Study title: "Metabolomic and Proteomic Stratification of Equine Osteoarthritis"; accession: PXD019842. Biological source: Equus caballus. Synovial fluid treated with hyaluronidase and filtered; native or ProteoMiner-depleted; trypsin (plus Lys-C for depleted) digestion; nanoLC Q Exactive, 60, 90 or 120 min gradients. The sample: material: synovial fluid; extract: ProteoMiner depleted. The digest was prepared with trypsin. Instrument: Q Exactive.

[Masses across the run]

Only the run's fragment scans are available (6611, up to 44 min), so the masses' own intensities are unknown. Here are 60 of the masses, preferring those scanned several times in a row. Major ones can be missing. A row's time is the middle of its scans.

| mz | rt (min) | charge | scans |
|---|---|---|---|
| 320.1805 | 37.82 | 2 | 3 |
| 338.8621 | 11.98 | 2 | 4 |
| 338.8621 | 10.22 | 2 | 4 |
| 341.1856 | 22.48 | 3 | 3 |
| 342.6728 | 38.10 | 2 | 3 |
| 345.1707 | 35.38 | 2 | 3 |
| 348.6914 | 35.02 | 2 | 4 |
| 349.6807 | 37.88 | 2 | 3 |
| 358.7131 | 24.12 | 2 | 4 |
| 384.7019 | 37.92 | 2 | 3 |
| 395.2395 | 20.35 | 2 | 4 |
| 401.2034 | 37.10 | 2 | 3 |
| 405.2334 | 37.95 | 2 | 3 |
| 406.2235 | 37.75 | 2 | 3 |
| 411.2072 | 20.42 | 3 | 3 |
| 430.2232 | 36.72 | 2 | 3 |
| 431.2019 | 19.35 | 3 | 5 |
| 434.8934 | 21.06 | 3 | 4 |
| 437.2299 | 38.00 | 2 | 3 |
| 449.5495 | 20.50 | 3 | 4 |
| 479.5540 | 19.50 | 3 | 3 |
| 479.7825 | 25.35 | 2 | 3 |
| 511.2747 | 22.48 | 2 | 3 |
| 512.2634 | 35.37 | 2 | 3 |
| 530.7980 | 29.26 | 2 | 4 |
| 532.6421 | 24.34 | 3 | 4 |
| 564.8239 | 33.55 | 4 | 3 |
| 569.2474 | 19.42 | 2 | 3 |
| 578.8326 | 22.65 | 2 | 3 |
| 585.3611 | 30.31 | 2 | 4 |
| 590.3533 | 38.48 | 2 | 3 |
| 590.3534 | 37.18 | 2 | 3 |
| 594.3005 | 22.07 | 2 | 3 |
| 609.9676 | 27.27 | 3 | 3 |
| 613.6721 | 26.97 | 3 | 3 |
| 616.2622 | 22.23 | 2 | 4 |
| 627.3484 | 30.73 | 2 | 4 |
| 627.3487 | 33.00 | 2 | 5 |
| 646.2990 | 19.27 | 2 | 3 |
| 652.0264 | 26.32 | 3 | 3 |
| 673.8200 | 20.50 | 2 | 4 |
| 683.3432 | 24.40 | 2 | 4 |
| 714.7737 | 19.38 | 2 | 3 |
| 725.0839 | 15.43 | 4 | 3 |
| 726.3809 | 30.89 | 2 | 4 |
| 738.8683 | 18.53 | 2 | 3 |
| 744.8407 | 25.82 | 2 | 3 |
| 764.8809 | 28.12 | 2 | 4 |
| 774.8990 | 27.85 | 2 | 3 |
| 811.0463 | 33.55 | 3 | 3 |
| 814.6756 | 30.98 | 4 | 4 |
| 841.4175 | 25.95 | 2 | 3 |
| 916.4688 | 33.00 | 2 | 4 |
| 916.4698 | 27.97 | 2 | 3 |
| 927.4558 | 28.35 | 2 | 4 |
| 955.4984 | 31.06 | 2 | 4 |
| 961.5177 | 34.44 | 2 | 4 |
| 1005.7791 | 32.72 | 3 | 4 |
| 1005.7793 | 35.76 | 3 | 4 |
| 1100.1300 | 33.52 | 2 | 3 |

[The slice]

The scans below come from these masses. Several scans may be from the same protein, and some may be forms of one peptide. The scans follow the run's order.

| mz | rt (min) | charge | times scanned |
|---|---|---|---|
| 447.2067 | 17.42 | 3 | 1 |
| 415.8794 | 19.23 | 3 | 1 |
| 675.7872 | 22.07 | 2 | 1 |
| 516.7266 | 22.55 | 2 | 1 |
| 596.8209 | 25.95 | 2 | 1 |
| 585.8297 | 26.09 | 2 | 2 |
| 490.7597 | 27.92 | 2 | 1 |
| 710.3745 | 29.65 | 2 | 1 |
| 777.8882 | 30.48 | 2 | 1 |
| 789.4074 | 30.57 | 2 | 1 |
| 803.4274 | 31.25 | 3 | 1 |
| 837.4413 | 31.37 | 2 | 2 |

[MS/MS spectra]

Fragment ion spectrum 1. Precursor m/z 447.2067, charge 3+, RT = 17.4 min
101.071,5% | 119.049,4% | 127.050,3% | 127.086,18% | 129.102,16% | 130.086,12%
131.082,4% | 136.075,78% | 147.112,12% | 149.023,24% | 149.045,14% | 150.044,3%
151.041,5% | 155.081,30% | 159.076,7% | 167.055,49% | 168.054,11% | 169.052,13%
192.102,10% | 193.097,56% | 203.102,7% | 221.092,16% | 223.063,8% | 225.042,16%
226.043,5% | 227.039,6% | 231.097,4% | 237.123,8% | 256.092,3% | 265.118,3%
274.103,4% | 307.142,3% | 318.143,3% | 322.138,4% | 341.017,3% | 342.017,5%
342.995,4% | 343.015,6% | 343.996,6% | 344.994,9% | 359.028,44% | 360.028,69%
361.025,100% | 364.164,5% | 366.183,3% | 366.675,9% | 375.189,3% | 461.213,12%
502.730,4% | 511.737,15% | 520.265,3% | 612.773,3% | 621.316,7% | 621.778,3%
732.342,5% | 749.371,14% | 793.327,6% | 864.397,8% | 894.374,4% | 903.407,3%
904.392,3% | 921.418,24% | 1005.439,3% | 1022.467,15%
Proposed sequence: PGYTGDQTRGC[Carbamidomethyl]K (high, 99%)
Protein: Thrombospondin-4 (THBS4, F7E0P3)
Explained peaks:
- imm. Q, 101.071
- a2, 127.086
- y1-H2O, 129.102
- y1-NH3, 130.086
- imm. Y, 136.075
- y1, 147.112
- b2, 155.081
- internal TGD-H2O, 256.092
- internal TGD, 274.103
- y2, 307.142
- b3, 318.143
- internal GYT, 322.138
- y3, 364.164
- y6-H2O^2, 366.183
- y6-NH3^2, 366.675
- y6^2, 375.189
- y8^2, 461.213
- y9-H2O^2, 502.730
- y9^2, 511.737
- y4, 520.265
- y11-H2O^2, 612.773
- y5, 621.316
- y11^2, 621.778
- y6-NH3, 732.342
- y6, 749.371
- y7, 864.397
- y8-H2O, 903.407
- y8-NH3, 904.392
- y8, 921.418
- y9-NH3, 1005.439
- y9, 1022.467

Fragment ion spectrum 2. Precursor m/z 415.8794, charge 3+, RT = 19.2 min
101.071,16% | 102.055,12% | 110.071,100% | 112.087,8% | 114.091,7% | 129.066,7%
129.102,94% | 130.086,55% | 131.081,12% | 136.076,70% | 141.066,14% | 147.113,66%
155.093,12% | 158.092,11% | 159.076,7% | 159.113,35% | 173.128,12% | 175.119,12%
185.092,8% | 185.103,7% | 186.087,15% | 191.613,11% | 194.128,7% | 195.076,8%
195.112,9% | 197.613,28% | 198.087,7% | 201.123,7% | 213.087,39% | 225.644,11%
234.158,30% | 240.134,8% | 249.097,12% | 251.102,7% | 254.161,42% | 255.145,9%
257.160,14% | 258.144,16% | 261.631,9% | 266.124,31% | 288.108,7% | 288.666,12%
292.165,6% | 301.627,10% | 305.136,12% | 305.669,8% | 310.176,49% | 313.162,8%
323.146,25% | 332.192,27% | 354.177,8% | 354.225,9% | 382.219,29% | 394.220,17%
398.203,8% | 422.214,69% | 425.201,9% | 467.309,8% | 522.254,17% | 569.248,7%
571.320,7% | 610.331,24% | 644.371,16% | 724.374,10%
Proposed sequence: PRQIDNPDYK (high, 99%)
Protein: Calreticulin (A0A9L0RBQ7)
Explained peaks:
- imm. Q, 101.071
- imm. R-NH3, 112.087
- y1-H2O, 129.102
- y1-NH3, 130.086
- imm. Y, 136.076
- y1, 147.113
- b3^2, 191.613
- b2, 254.161
- y4^2, 261.631
- y2-H2O, 292.165
- b5^2, 305.669
- y2, 310.176
- b6-NH3^2, 354.177
- a3, 354.225
- b3, 382.219
- y3, 425.201
- y4, 522.254
- b5, 610.331
- b6, 724.374

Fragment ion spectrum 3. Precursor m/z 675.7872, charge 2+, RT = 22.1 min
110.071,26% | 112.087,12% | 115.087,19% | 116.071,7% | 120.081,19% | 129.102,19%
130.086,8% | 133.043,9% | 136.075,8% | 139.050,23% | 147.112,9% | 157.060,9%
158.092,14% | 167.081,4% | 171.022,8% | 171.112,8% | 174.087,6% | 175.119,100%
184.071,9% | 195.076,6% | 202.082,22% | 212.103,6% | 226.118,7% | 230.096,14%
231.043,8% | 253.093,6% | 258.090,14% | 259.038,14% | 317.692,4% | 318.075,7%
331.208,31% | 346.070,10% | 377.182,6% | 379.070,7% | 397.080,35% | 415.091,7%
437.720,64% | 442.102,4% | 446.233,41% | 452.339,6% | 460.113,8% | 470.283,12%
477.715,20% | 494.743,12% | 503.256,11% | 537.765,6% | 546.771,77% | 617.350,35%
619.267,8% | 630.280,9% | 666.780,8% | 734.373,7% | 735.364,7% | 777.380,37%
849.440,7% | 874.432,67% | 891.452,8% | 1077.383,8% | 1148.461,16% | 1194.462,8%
Proposed sequence: C[Pyro-carbamidomethyl]DSNPC[Carbamidomethyl]FRGVR (medium, 75%)
Protein: Thrombospondin-4 (THBS4, F7E0P3), if the peptide is right
Explained peaks:
- imm. R-NH3, 112.087
- imm. F, 120.081
- imm. C(cam), 133.043
- y1-NH3, 158.092
- internal SN-CO, 174.087
- y1, 175.119
- internal SN-H2O, 184.071
- internal SN, 202.082
- internal NP, 212.103
- internal PC[Carbamidomethyl]-CO, 230.096
- a2, 231.043
- internal PC[Carbamidomethyl], 258.090
- b2, 259.038
- y5^2, 317.692
- a3, 318.075
- y3, 331.208
- b3, 346.070
- y7-NH3^2, 437.720
- b4-H2O, 442.102
- y7^2, 446.233
- b4, 460.113
- y4-NH3, 470.283
- y8-NH3^2, 494.743
- y8^2, 503.256
- y9-H2O^2, 537.765
- y9^2, 546.771
- y5-NH3, 617.350
- p-H2O^2, 666.780
- y6-NH3, 777.380
- y7-NH3, 874.432
- y7, 891.452
- b9, 1077.383

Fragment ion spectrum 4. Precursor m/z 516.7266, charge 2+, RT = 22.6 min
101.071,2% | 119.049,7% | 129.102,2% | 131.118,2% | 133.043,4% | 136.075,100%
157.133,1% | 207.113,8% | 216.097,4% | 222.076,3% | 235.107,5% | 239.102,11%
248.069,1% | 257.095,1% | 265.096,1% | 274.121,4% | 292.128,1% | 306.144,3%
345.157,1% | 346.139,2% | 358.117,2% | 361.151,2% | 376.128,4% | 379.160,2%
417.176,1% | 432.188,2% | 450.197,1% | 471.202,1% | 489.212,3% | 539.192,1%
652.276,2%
Proposed sequence: IC[Carbamidomethyl]SQYAAYG (low, 50%) / LC[Carbamidomethyl]SQYAAYG (low, 50%)
Leucine and isoleucine cannot be told apart here.
Protein: Vitamin D-binding protein (GC, F6T0P6)
Explained peaks, assuming the first:
- imm. Q, 101.071
- imm. C(cam), 133.043
- imm. Y, 136.075
- internal YA-CO, 207.113
- internal SQ, 216.097
- internal YA, 235.107
- y2, 239.102
- internal C[Carbamidomethyl]S, 248.069
- b2, 274.121
- y3-H2O, 292.128
- internal YAA, 306.144
- internal C[Carbamidomethyl]SQ-H2O, 358.117
- b3, 361.151
- internal C[Carbamidomethyl]SQ, 376.128
- internal SQY, 379.160
- internal SQYA, 450.197
- b4-H2O, 471.202
- b4, 489.212
- internal C[Carbamidomethyl]SQY, 539.192
- b5, 652.276

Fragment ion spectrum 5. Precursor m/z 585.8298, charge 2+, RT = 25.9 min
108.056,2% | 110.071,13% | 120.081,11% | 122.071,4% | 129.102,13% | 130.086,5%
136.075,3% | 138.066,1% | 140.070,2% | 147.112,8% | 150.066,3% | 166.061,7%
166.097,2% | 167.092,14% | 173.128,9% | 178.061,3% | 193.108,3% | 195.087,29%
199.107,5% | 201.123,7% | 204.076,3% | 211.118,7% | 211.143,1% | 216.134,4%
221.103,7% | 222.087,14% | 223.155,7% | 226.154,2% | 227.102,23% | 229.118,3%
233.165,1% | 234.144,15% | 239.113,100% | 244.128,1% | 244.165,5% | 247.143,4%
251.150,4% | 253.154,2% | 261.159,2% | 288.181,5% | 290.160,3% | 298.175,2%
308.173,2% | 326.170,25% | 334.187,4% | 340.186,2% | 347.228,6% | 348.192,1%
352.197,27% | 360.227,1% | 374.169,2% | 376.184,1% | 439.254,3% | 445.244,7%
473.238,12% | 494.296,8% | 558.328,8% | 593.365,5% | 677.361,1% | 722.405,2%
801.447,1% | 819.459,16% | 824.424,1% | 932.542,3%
Proposed sequence: THIPEVFLSK (high, 99%)
Protein: Vitamin D-binding protein (GC, F6T0P6)
Explained peaks:
- imm. H, 110.071
- imm. F, 120.081
- y1-H2O, 129.102
- y1-NH3, 130.086
- y1, 147.112
- internal LS-CO, 173.128
- internal PE-CO, 199.107
- internal LS, 201.123
- a2, 211.118
- internal IP, 211.143
- y2-H2O, 216.134
- b2-H2O, 221.103
- internal HI-CO, 223.155
- internal PE, 227.102
- internal EV, 229.118
- internal FL-CO, 233.165
- y2, 234.144
- b2, 239.113
- internal VF, 247.143
- internal HI, 251.150
- internal FL, 261.159
- y5-H2O^2, 288.181
- internal PEV, 326.170
- b3-H2O, 334.187
- internal IPE, 340.186
- y3, 347.228
- internal FLS, 348.192
- b3, 352.197
- internal VFL, 360.227
- internal EVF, 376.184
- internal IPEV, 439.254
- internal PEVF, 473.238
- y4, 494.296
- y5, 593.365
- b6, 677.361
- y6, 722.405
- y7-H2O, 801.447
- y7, 819.459
- b7, 824.424
- y8, 932.542

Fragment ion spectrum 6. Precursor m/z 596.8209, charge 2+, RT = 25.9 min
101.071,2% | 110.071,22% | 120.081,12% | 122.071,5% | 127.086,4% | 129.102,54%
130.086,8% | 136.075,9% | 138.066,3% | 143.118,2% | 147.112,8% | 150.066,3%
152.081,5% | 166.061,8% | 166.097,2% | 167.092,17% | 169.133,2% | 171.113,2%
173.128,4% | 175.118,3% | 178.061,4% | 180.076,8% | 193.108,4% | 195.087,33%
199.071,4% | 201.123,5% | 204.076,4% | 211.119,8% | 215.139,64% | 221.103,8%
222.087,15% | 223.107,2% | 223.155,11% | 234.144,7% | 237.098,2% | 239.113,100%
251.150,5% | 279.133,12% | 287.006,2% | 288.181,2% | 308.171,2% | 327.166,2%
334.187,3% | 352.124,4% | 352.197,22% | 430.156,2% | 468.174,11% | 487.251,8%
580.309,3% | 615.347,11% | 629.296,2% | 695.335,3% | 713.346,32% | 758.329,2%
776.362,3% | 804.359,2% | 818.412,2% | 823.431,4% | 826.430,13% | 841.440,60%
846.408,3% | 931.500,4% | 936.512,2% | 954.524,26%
Relative to scan 5, the neutral mass is about 21.98 Da heavier. Shared peaks include that scan's b2, b3, y1 and y2. Shifted by that mass: scan 5's b7 to 846.408, y7 to 841.440, y8 to 954.524.
Proposed sequence: THIPEVFLSK, carrying a sodium ion in place of a proton (+21.982 Da) at an undetermined site (fairly high, 90%)
Protein: Vitamin D-binding protein (GC, F6T0P6)
Explained peaks:
- imm. H, 110.071
- imm. F, 120.081
- y1-H2O, 129.102
- y1-NH3, 130.086
- y1, 147.112
- internal LS-CO, 173.128
- internal LS, 201.123
- a2, 211.119
- b2-H2O, 221.103
- internal HI-CO, 223.155
- y2, 234.144
- b2, 239.113
- internal HI, 251.150
- y5-H2O^2, 288.181
- b3-H2O, 334.187
- b3, 352.197
- internal PE[Cation:Na]VFLS, 695.335
- a7, 818.412
- y7-H2O, 823.431
- y7, 841.440
- b7, 846.408
- y8-H2O, 936.512
- y8, 954.524

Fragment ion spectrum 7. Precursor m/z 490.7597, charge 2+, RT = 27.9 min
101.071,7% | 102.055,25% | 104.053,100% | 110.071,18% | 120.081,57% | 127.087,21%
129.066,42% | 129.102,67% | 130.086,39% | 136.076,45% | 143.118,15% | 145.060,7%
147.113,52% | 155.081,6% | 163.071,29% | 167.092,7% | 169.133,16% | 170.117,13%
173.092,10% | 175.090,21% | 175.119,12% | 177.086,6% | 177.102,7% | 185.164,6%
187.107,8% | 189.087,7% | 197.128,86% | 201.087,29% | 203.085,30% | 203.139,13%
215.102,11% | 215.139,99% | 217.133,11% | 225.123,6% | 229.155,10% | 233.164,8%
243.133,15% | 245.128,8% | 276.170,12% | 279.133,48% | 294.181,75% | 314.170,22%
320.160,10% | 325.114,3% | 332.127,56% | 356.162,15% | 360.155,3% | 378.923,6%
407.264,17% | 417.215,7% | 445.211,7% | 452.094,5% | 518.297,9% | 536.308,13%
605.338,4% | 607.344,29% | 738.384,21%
Proposed sequence: EIMAEIFK (high, 99%)
Protein: Cathepsin B (CTSB, A0A3Q2LB56)
Explained peaks:
- a1, 102.055
- imm. M, 104.053
- imm. F, 120.081
- y1-H2O, 129.102
- y1-NH3, 130.086
- y1, 147.113
- internal AE-CO, 173.092
- internal MA-CO, 175.090
- internal AE, 201.087
- internal MA, 203.085
- a2, 215.139
- b2-H2O, 225.123
- b2, 243.133
- y2-H2O, 276.170
- y2, 294.181
- internal AEI, 314.170
- internal MAE, 332.127
- b3-H2O, 356.162
- y3, 407.264
- a4, 417.215
- b4, 445.211
- y4-H2O, 518.297
- y4, 536.308
- y5, 607.344
- y6, 738.384

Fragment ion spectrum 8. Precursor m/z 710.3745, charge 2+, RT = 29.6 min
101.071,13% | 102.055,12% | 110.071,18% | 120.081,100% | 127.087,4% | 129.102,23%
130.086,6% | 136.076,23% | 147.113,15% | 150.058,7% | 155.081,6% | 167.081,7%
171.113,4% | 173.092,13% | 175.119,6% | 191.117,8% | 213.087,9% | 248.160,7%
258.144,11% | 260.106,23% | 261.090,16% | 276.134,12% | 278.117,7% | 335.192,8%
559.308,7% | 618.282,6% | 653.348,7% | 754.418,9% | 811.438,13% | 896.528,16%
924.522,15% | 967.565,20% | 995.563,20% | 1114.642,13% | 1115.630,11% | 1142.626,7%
Proposed sequence: LNRQLEGLAFQM (high, 99%)
Protein: Apolipoprotein A-IV (APOA4, A0A5F5PEE6)
Explained peaks:
- imm. Q, 101.071
- imm. E, 102.055
- imm. F, 120.081
- y1, 150.058
- y2-H2O, 260.106
- y2-NH3, 261.090
- y2, 278.117
- b6, 754.418
- b7, 811.438
- a8, 896.528
- b8, 924.522
- a9, 967.565
- b9, 995.563
- b10, 1142.626

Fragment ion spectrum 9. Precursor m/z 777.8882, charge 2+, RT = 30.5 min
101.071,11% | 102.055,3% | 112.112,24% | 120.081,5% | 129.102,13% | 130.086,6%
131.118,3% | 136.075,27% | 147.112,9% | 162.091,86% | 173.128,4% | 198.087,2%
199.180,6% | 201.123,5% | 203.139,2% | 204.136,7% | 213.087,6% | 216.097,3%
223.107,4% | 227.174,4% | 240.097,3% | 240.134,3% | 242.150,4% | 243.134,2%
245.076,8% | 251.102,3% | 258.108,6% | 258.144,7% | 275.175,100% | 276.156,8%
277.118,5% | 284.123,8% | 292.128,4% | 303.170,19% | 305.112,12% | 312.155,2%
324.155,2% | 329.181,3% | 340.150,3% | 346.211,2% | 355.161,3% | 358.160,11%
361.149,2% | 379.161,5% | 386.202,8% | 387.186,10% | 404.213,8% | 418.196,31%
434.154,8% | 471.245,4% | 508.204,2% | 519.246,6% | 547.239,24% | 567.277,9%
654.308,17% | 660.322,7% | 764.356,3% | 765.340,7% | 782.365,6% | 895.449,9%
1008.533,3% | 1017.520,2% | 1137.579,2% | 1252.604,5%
Proposed sequence: [Delta:H(2)C(2)]-LYDELLQSYQEK (fairly high, 90%)
Protein: Clusterin (CLU, Q29482)
Explained peaks:
- imm. Q, 101.071
- imm. E, 102.055
- a1, 112.112
- y1-H2O, 129.102
- y1-NH3, 130.086
- imm. Y, 136.075
- y1, 147.112
- internal QS-H2O, 198.087
- internal LL-CO, 199.180
- internal QS, 216.097
- internal SY-CO, 223.107
- internal LL, 227.174
- internal QE-H2O, 240.097
- internal LQ, 242.150
- internal EL, 243.134
- internal DE, 245.076
- internal SY, 251.102
- internal QE, 258.108
- y2-H2O, 258.144
- a2, 275.175
- y2, 276.156
- internal YQ, 292.128
- b2, 303.170
- internal LQS, 329.181
- internal DEL-H2O, 340.150
- internal DEL, 358.160
- internal QSY-H2O, 361.149
- internal QSY, 379.161
- y3-H2O, 386.202
- y3-NH3, 387.186
- y3, 404.213
- b3, 418.196
- internal DELL, 471.245
- internal SYQE, 508.204
- a4, 519.246
- b4, 547.239
- y4, 567.277
- y5, 654.308
- b5, 660.322
- y6-H2O, 764.356
- y6-NH3, 765.340
- y6, 782.365
- y7, 895.449
- y8, 1008.533
- y9, 1137.579
- y10, 1252.604

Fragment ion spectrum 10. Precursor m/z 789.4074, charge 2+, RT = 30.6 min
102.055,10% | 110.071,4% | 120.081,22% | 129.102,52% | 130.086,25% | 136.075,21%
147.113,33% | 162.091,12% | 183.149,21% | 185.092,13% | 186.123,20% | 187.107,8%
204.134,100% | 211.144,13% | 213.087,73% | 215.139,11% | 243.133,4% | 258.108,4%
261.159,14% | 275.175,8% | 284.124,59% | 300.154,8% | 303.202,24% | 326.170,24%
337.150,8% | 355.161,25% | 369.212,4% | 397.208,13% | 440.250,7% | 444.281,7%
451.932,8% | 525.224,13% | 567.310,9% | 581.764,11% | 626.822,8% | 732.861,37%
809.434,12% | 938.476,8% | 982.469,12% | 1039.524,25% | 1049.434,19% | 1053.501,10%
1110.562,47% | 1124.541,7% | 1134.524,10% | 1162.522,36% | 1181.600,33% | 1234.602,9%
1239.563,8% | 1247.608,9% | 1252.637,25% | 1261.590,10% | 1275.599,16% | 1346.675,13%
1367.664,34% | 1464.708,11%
Proposed sequence: LPDAAATELEELVGK with a sodium ion in place of a proton (+21.982 Da) (unlocalised) (fairly high, 90%)
Protein: Vitamin D-binding protein (GC, F6T0P6)
Explained peaks:
- imm. E, 102.055
- y1-H2O, 129.102
- y1-NH3, 130.086
- y1, 147.113
- a2, 183.149
- internal PD-CO, 185.092
- y2-H2O, 186.123
- y2-NH3, 187.107
- y2, 204.134
- b2, 211.144
- internal PD, 213.087
- internal EL-CO, 215.139
- internal EL, 243.133
- internal DAA, 258.108
- internal PDA, 284.124
- y3, 303.202
- b3, 326.170
- internal PDAA, 355.161
- a4, 369.212
- b4, 397.208
- y5, 567.310
- y12^2, 626.822
- y14^2, 732.861
- y7, 809.434
- y8, 938.476
- y9, 1039.524
- y10, 1110.562
- a11, 1134.524
- b11, 1162.522
- y11, 1181.600
- a12, 1247.608
- y12, 1252.637
- b12, 1275.599
- y13, 1367.664
- y14, 1464.708

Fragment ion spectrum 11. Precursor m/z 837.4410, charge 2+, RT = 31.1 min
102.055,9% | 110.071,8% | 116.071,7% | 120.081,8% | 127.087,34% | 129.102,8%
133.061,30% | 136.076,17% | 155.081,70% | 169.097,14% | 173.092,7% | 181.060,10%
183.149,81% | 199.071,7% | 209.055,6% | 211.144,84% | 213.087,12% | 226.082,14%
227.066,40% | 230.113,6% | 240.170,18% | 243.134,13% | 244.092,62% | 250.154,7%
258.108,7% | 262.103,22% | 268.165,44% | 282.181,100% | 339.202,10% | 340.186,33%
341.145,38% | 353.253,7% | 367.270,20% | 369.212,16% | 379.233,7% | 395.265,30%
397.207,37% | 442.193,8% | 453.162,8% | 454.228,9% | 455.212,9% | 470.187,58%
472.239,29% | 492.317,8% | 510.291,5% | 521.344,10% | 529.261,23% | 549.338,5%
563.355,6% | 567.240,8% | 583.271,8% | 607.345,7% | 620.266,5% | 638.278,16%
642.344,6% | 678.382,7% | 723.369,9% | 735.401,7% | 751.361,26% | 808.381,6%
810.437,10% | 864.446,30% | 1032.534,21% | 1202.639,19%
Proposed sequence: PLALPDQEPALGPLEN (high, 99%)
Protein: Apolipoprotein A-IV (APOA4, A0A5F5PEE6)
Explained peaks:
- imm. E, 102.055
- internal GP-CO, 127.087
- y1, 133.061
- internal GP, 155.081
- internal PA, 169.097
- a2, 183.149
- b2, 211.144
- internal PD, 213.087
- internal QE-CO, 230.113
- internal LE, 243.134
- y2-H2O, 244.092
- internal QE, 258.108
- y2, 262.103
- internal LGP, 268.165
- b3, 282.181
- internal PALG, 339.202
- internal PLE, 340.186
- internal PDQ, 341.145
- a4, 367.270
- b4, 395.265
- internal ALPD, 397.207
- y4-H2O, 454.228
- y4-NH3, 455.212
- internal PDQE, 470.187
- y4, 472.239
- b5, 492.317
- y5, 529.261
- internal PALGPL, 549.338
- internal PDQEP, 567.240
- b6, 607.345
- internal PDQEPA, 638.278
- y6, 642.344
- b7, 735.401
- y8, 810.437
- b8, 864.446
- b10, 1032.534
- b12, 1202.639

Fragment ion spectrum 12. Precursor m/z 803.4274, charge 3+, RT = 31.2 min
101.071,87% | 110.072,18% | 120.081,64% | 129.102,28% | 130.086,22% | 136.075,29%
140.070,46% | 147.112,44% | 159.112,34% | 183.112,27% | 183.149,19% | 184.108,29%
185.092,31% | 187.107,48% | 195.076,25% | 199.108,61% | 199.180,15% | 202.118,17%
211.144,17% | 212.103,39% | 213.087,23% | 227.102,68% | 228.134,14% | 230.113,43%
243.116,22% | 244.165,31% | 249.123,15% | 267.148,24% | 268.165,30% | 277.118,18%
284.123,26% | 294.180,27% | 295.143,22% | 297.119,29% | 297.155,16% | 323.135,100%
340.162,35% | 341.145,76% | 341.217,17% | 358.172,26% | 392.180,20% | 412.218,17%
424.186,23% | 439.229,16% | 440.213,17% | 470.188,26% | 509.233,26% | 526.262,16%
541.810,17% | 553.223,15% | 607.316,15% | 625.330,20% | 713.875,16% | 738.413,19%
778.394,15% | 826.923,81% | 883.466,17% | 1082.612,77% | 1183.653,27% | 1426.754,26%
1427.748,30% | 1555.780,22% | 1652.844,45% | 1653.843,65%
Proposed sequence: QTQVSVLPEGGETPLFRQFFK (high, 99%)
Protein: Gelsolin (GSN, Q28372)
Explained peaks:
- a1, 101.071
- imm. F, 120.081
- y1-H2O, 129.102
- y1-NH3, 130.086
- y1, 147.112
- internal VS-CO, 159.112
- internal LP-CO, 183.149
- internal VS, 187.107
- internal TP, 199.108
- a2, 202.118
- internal LP, 211.144
- b2-H2O, 212.103
- b2-NH3, 213.087
- internal PE, 227.102
- internal QV, 228.134
- b2, 230.113
- internal FF-CO, 267.148
- internal PEG, 284.123
- y2, 294.180
- internal FF, 295.143
- b3-H2O, 340.162
- b3-NH3, 341.145
- b3, 358.172
- b4-H2O, 439.229
- b4-NH3, 440.213
- internal PEGGE, 470.188
- b5-H2O, 526.262
- y8^2, 541.810
- b6-H2O, 625.330
- y12^2, 713.875
- b7-H2O, 738.413
- y13^2, 778.394
- y14^2, 826.923
- y15^2, 883.466
- y8, 1082.612
- y9, 1183.653
- y12, 1426.754
- y12 M+1, 1427.748
- y13, 1555.780
- y14, 1652.844
- y14 M+1, 1653.843

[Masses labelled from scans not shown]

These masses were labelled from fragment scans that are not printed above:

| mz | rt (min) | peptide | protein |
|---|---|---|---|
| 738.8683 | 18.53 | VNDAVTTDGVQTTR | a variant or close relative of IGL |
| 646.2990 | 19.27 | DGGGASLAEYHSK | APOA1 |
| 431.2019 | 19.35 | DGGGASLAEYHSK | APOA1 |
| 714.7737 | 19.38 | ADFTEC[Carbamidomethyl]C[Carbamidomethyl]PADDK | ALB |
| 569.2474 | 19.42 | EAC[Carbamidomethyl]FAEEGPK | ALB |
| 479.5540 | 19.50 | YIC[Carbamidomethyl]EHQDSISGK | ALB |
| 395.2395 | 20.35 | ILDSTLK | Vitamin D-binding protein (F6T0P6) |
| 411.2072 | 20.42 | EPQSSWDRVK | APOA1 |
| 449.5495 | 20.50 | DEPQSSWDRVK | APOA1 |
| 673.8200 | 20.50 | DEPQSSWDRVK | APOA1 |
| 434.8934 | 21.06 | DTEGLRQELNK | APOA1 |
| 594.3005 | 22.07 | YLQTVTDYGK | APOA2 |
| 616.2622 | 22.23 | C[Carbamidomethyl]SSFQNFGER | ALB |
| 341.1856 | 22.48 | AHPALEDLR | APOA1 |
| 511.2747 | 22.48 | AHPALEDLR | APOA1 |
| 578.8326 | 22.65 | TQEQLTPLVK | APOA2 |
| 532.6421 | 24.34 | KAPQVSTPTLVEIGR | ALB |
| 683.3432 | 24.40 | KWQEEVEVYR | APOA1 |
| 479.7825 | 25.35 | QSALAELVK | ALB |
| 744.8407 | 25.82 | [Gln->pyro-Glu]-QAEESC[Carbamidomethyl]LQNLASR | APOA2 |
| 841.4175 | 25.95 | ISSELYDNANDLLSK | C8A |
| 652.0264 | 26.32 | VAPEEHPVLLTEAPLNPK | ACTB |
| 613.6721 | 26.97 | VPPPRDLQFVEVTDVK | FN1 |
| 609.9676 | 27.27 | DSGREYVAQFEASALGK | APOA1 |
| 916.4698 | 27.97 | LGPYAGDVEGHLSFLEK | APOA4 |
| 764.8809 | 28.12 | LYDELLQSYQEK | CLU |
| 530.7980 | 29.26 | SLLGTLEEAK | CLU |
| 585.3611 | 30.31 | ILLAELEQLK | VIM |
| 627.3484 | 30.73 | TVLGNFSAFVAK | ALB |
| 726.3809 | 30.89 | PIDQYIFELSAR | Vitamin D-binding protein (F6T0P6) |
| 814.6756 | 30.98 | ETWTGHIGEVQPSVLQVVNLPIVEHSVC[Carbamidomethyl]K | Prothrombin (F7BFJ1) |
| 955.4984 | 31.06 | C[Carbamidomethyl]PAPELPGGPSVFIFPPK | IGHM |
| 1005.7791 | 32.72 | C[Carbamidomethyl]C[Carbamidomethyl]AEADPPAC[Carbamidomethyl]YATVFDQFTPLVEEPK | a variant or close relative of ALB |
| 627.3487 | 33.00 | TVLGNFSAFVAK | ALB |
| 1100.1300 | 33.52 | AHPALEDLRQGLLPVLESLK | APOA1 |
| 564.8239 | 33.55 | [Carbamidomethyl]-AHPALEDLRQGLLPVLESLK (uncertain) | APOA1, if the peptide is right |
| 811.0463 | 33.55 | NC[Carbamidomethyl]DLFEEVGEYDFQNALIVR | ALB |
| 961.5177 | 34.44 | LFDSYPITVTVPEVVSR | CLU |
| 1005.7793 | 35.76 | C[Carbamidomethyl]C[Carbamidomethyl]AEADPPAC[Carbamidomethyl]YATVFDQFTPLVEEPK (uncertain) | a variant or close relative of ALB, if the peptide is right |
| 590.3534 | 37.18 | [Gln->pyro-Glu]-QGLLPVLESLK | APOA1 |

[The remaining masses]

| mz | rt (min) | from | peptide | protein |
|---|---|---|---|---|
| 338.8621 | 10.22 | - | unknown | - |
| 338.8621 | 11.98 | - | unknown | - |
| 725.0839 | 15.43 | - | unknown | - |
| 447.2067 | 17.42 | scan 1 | PGYTGDQTRGC[Carbamidomethyl]K | THBS4 |
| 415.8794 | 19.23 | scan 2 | PRQIDNPDYK | Calreticulin (A0A9L0RBQ7) |
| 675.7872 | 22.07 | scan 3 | C[Pyro-carbamidomethyl]DSNPC[Carbamidomethyl]FRGVR (uncertain) | THBS4, if the peptide is right |
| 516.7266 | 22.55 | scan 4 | IC[Carbamidomethyl]SQYAAYG (I or L uncertain) | Vitamin D-binding protein (F6T0P6) |
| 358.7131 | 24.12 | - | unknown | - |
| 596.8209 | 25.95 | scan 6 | THIPEVFLSK with a sodium ion in place of a proton (+21.982 Da) (unlocalised) | Vitamin D-binding protein (F6T0P6) |
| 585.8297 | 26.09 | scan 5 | THIPEVFLSK | Vitamin D-binding protein (F6T0P6) |
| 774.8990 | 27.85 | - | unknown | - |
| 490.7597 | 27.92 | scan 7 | EIMAEIFK | CTSB |
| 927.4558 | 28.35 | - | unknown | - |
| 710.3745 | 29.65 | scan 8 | LNRQLEGLAFQM | APOA4 |
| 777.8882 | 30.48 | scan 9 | [Delta:H(2)C(2)]-LYDELLQSYQEK | CLU |
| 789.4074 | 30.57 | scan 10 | LPDAAATELEELVGK and a sodium ion in place of a proton (+21.982 Da), position not fixed by the fragments | Vitamin D-binding protein (F6T0P6) |
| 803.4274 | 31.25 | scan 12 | QTQVSVLPEGGETPLFRQFFK | GSN |
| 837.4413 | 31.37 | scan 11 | PLALPDQEPALGPLEN | APOA4 |
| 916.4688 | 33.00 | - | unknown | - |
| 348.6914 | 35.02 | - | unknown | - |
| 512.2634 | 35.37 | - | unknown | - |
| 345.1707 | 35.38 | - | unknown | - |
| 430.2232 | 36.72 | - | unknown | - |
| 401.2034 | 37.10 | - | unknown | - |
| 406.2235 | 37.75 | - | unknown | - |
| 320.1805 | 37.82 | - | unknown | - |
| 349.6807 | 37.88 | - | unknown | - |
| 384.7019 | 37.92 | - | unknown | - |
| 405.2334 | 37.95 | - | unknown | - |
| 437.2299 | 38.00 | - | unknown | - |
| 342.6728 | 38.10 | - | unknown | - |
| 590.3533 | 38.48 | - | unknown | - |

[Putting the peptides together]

- Scans 4, 5, 6 and 10: 3 peptides of Vitamin D-binding protein (GC, F6T0P6). These scans cover residues 233-241, 368-377 and 444-458 of its 488 residues.
- Scans 8 and 11: 2 peptides of Apolipoprotein A-IV (APOA4, A0A5F5PEE6). These scans cover residues 234-245 and 366-381 of its 381 residues.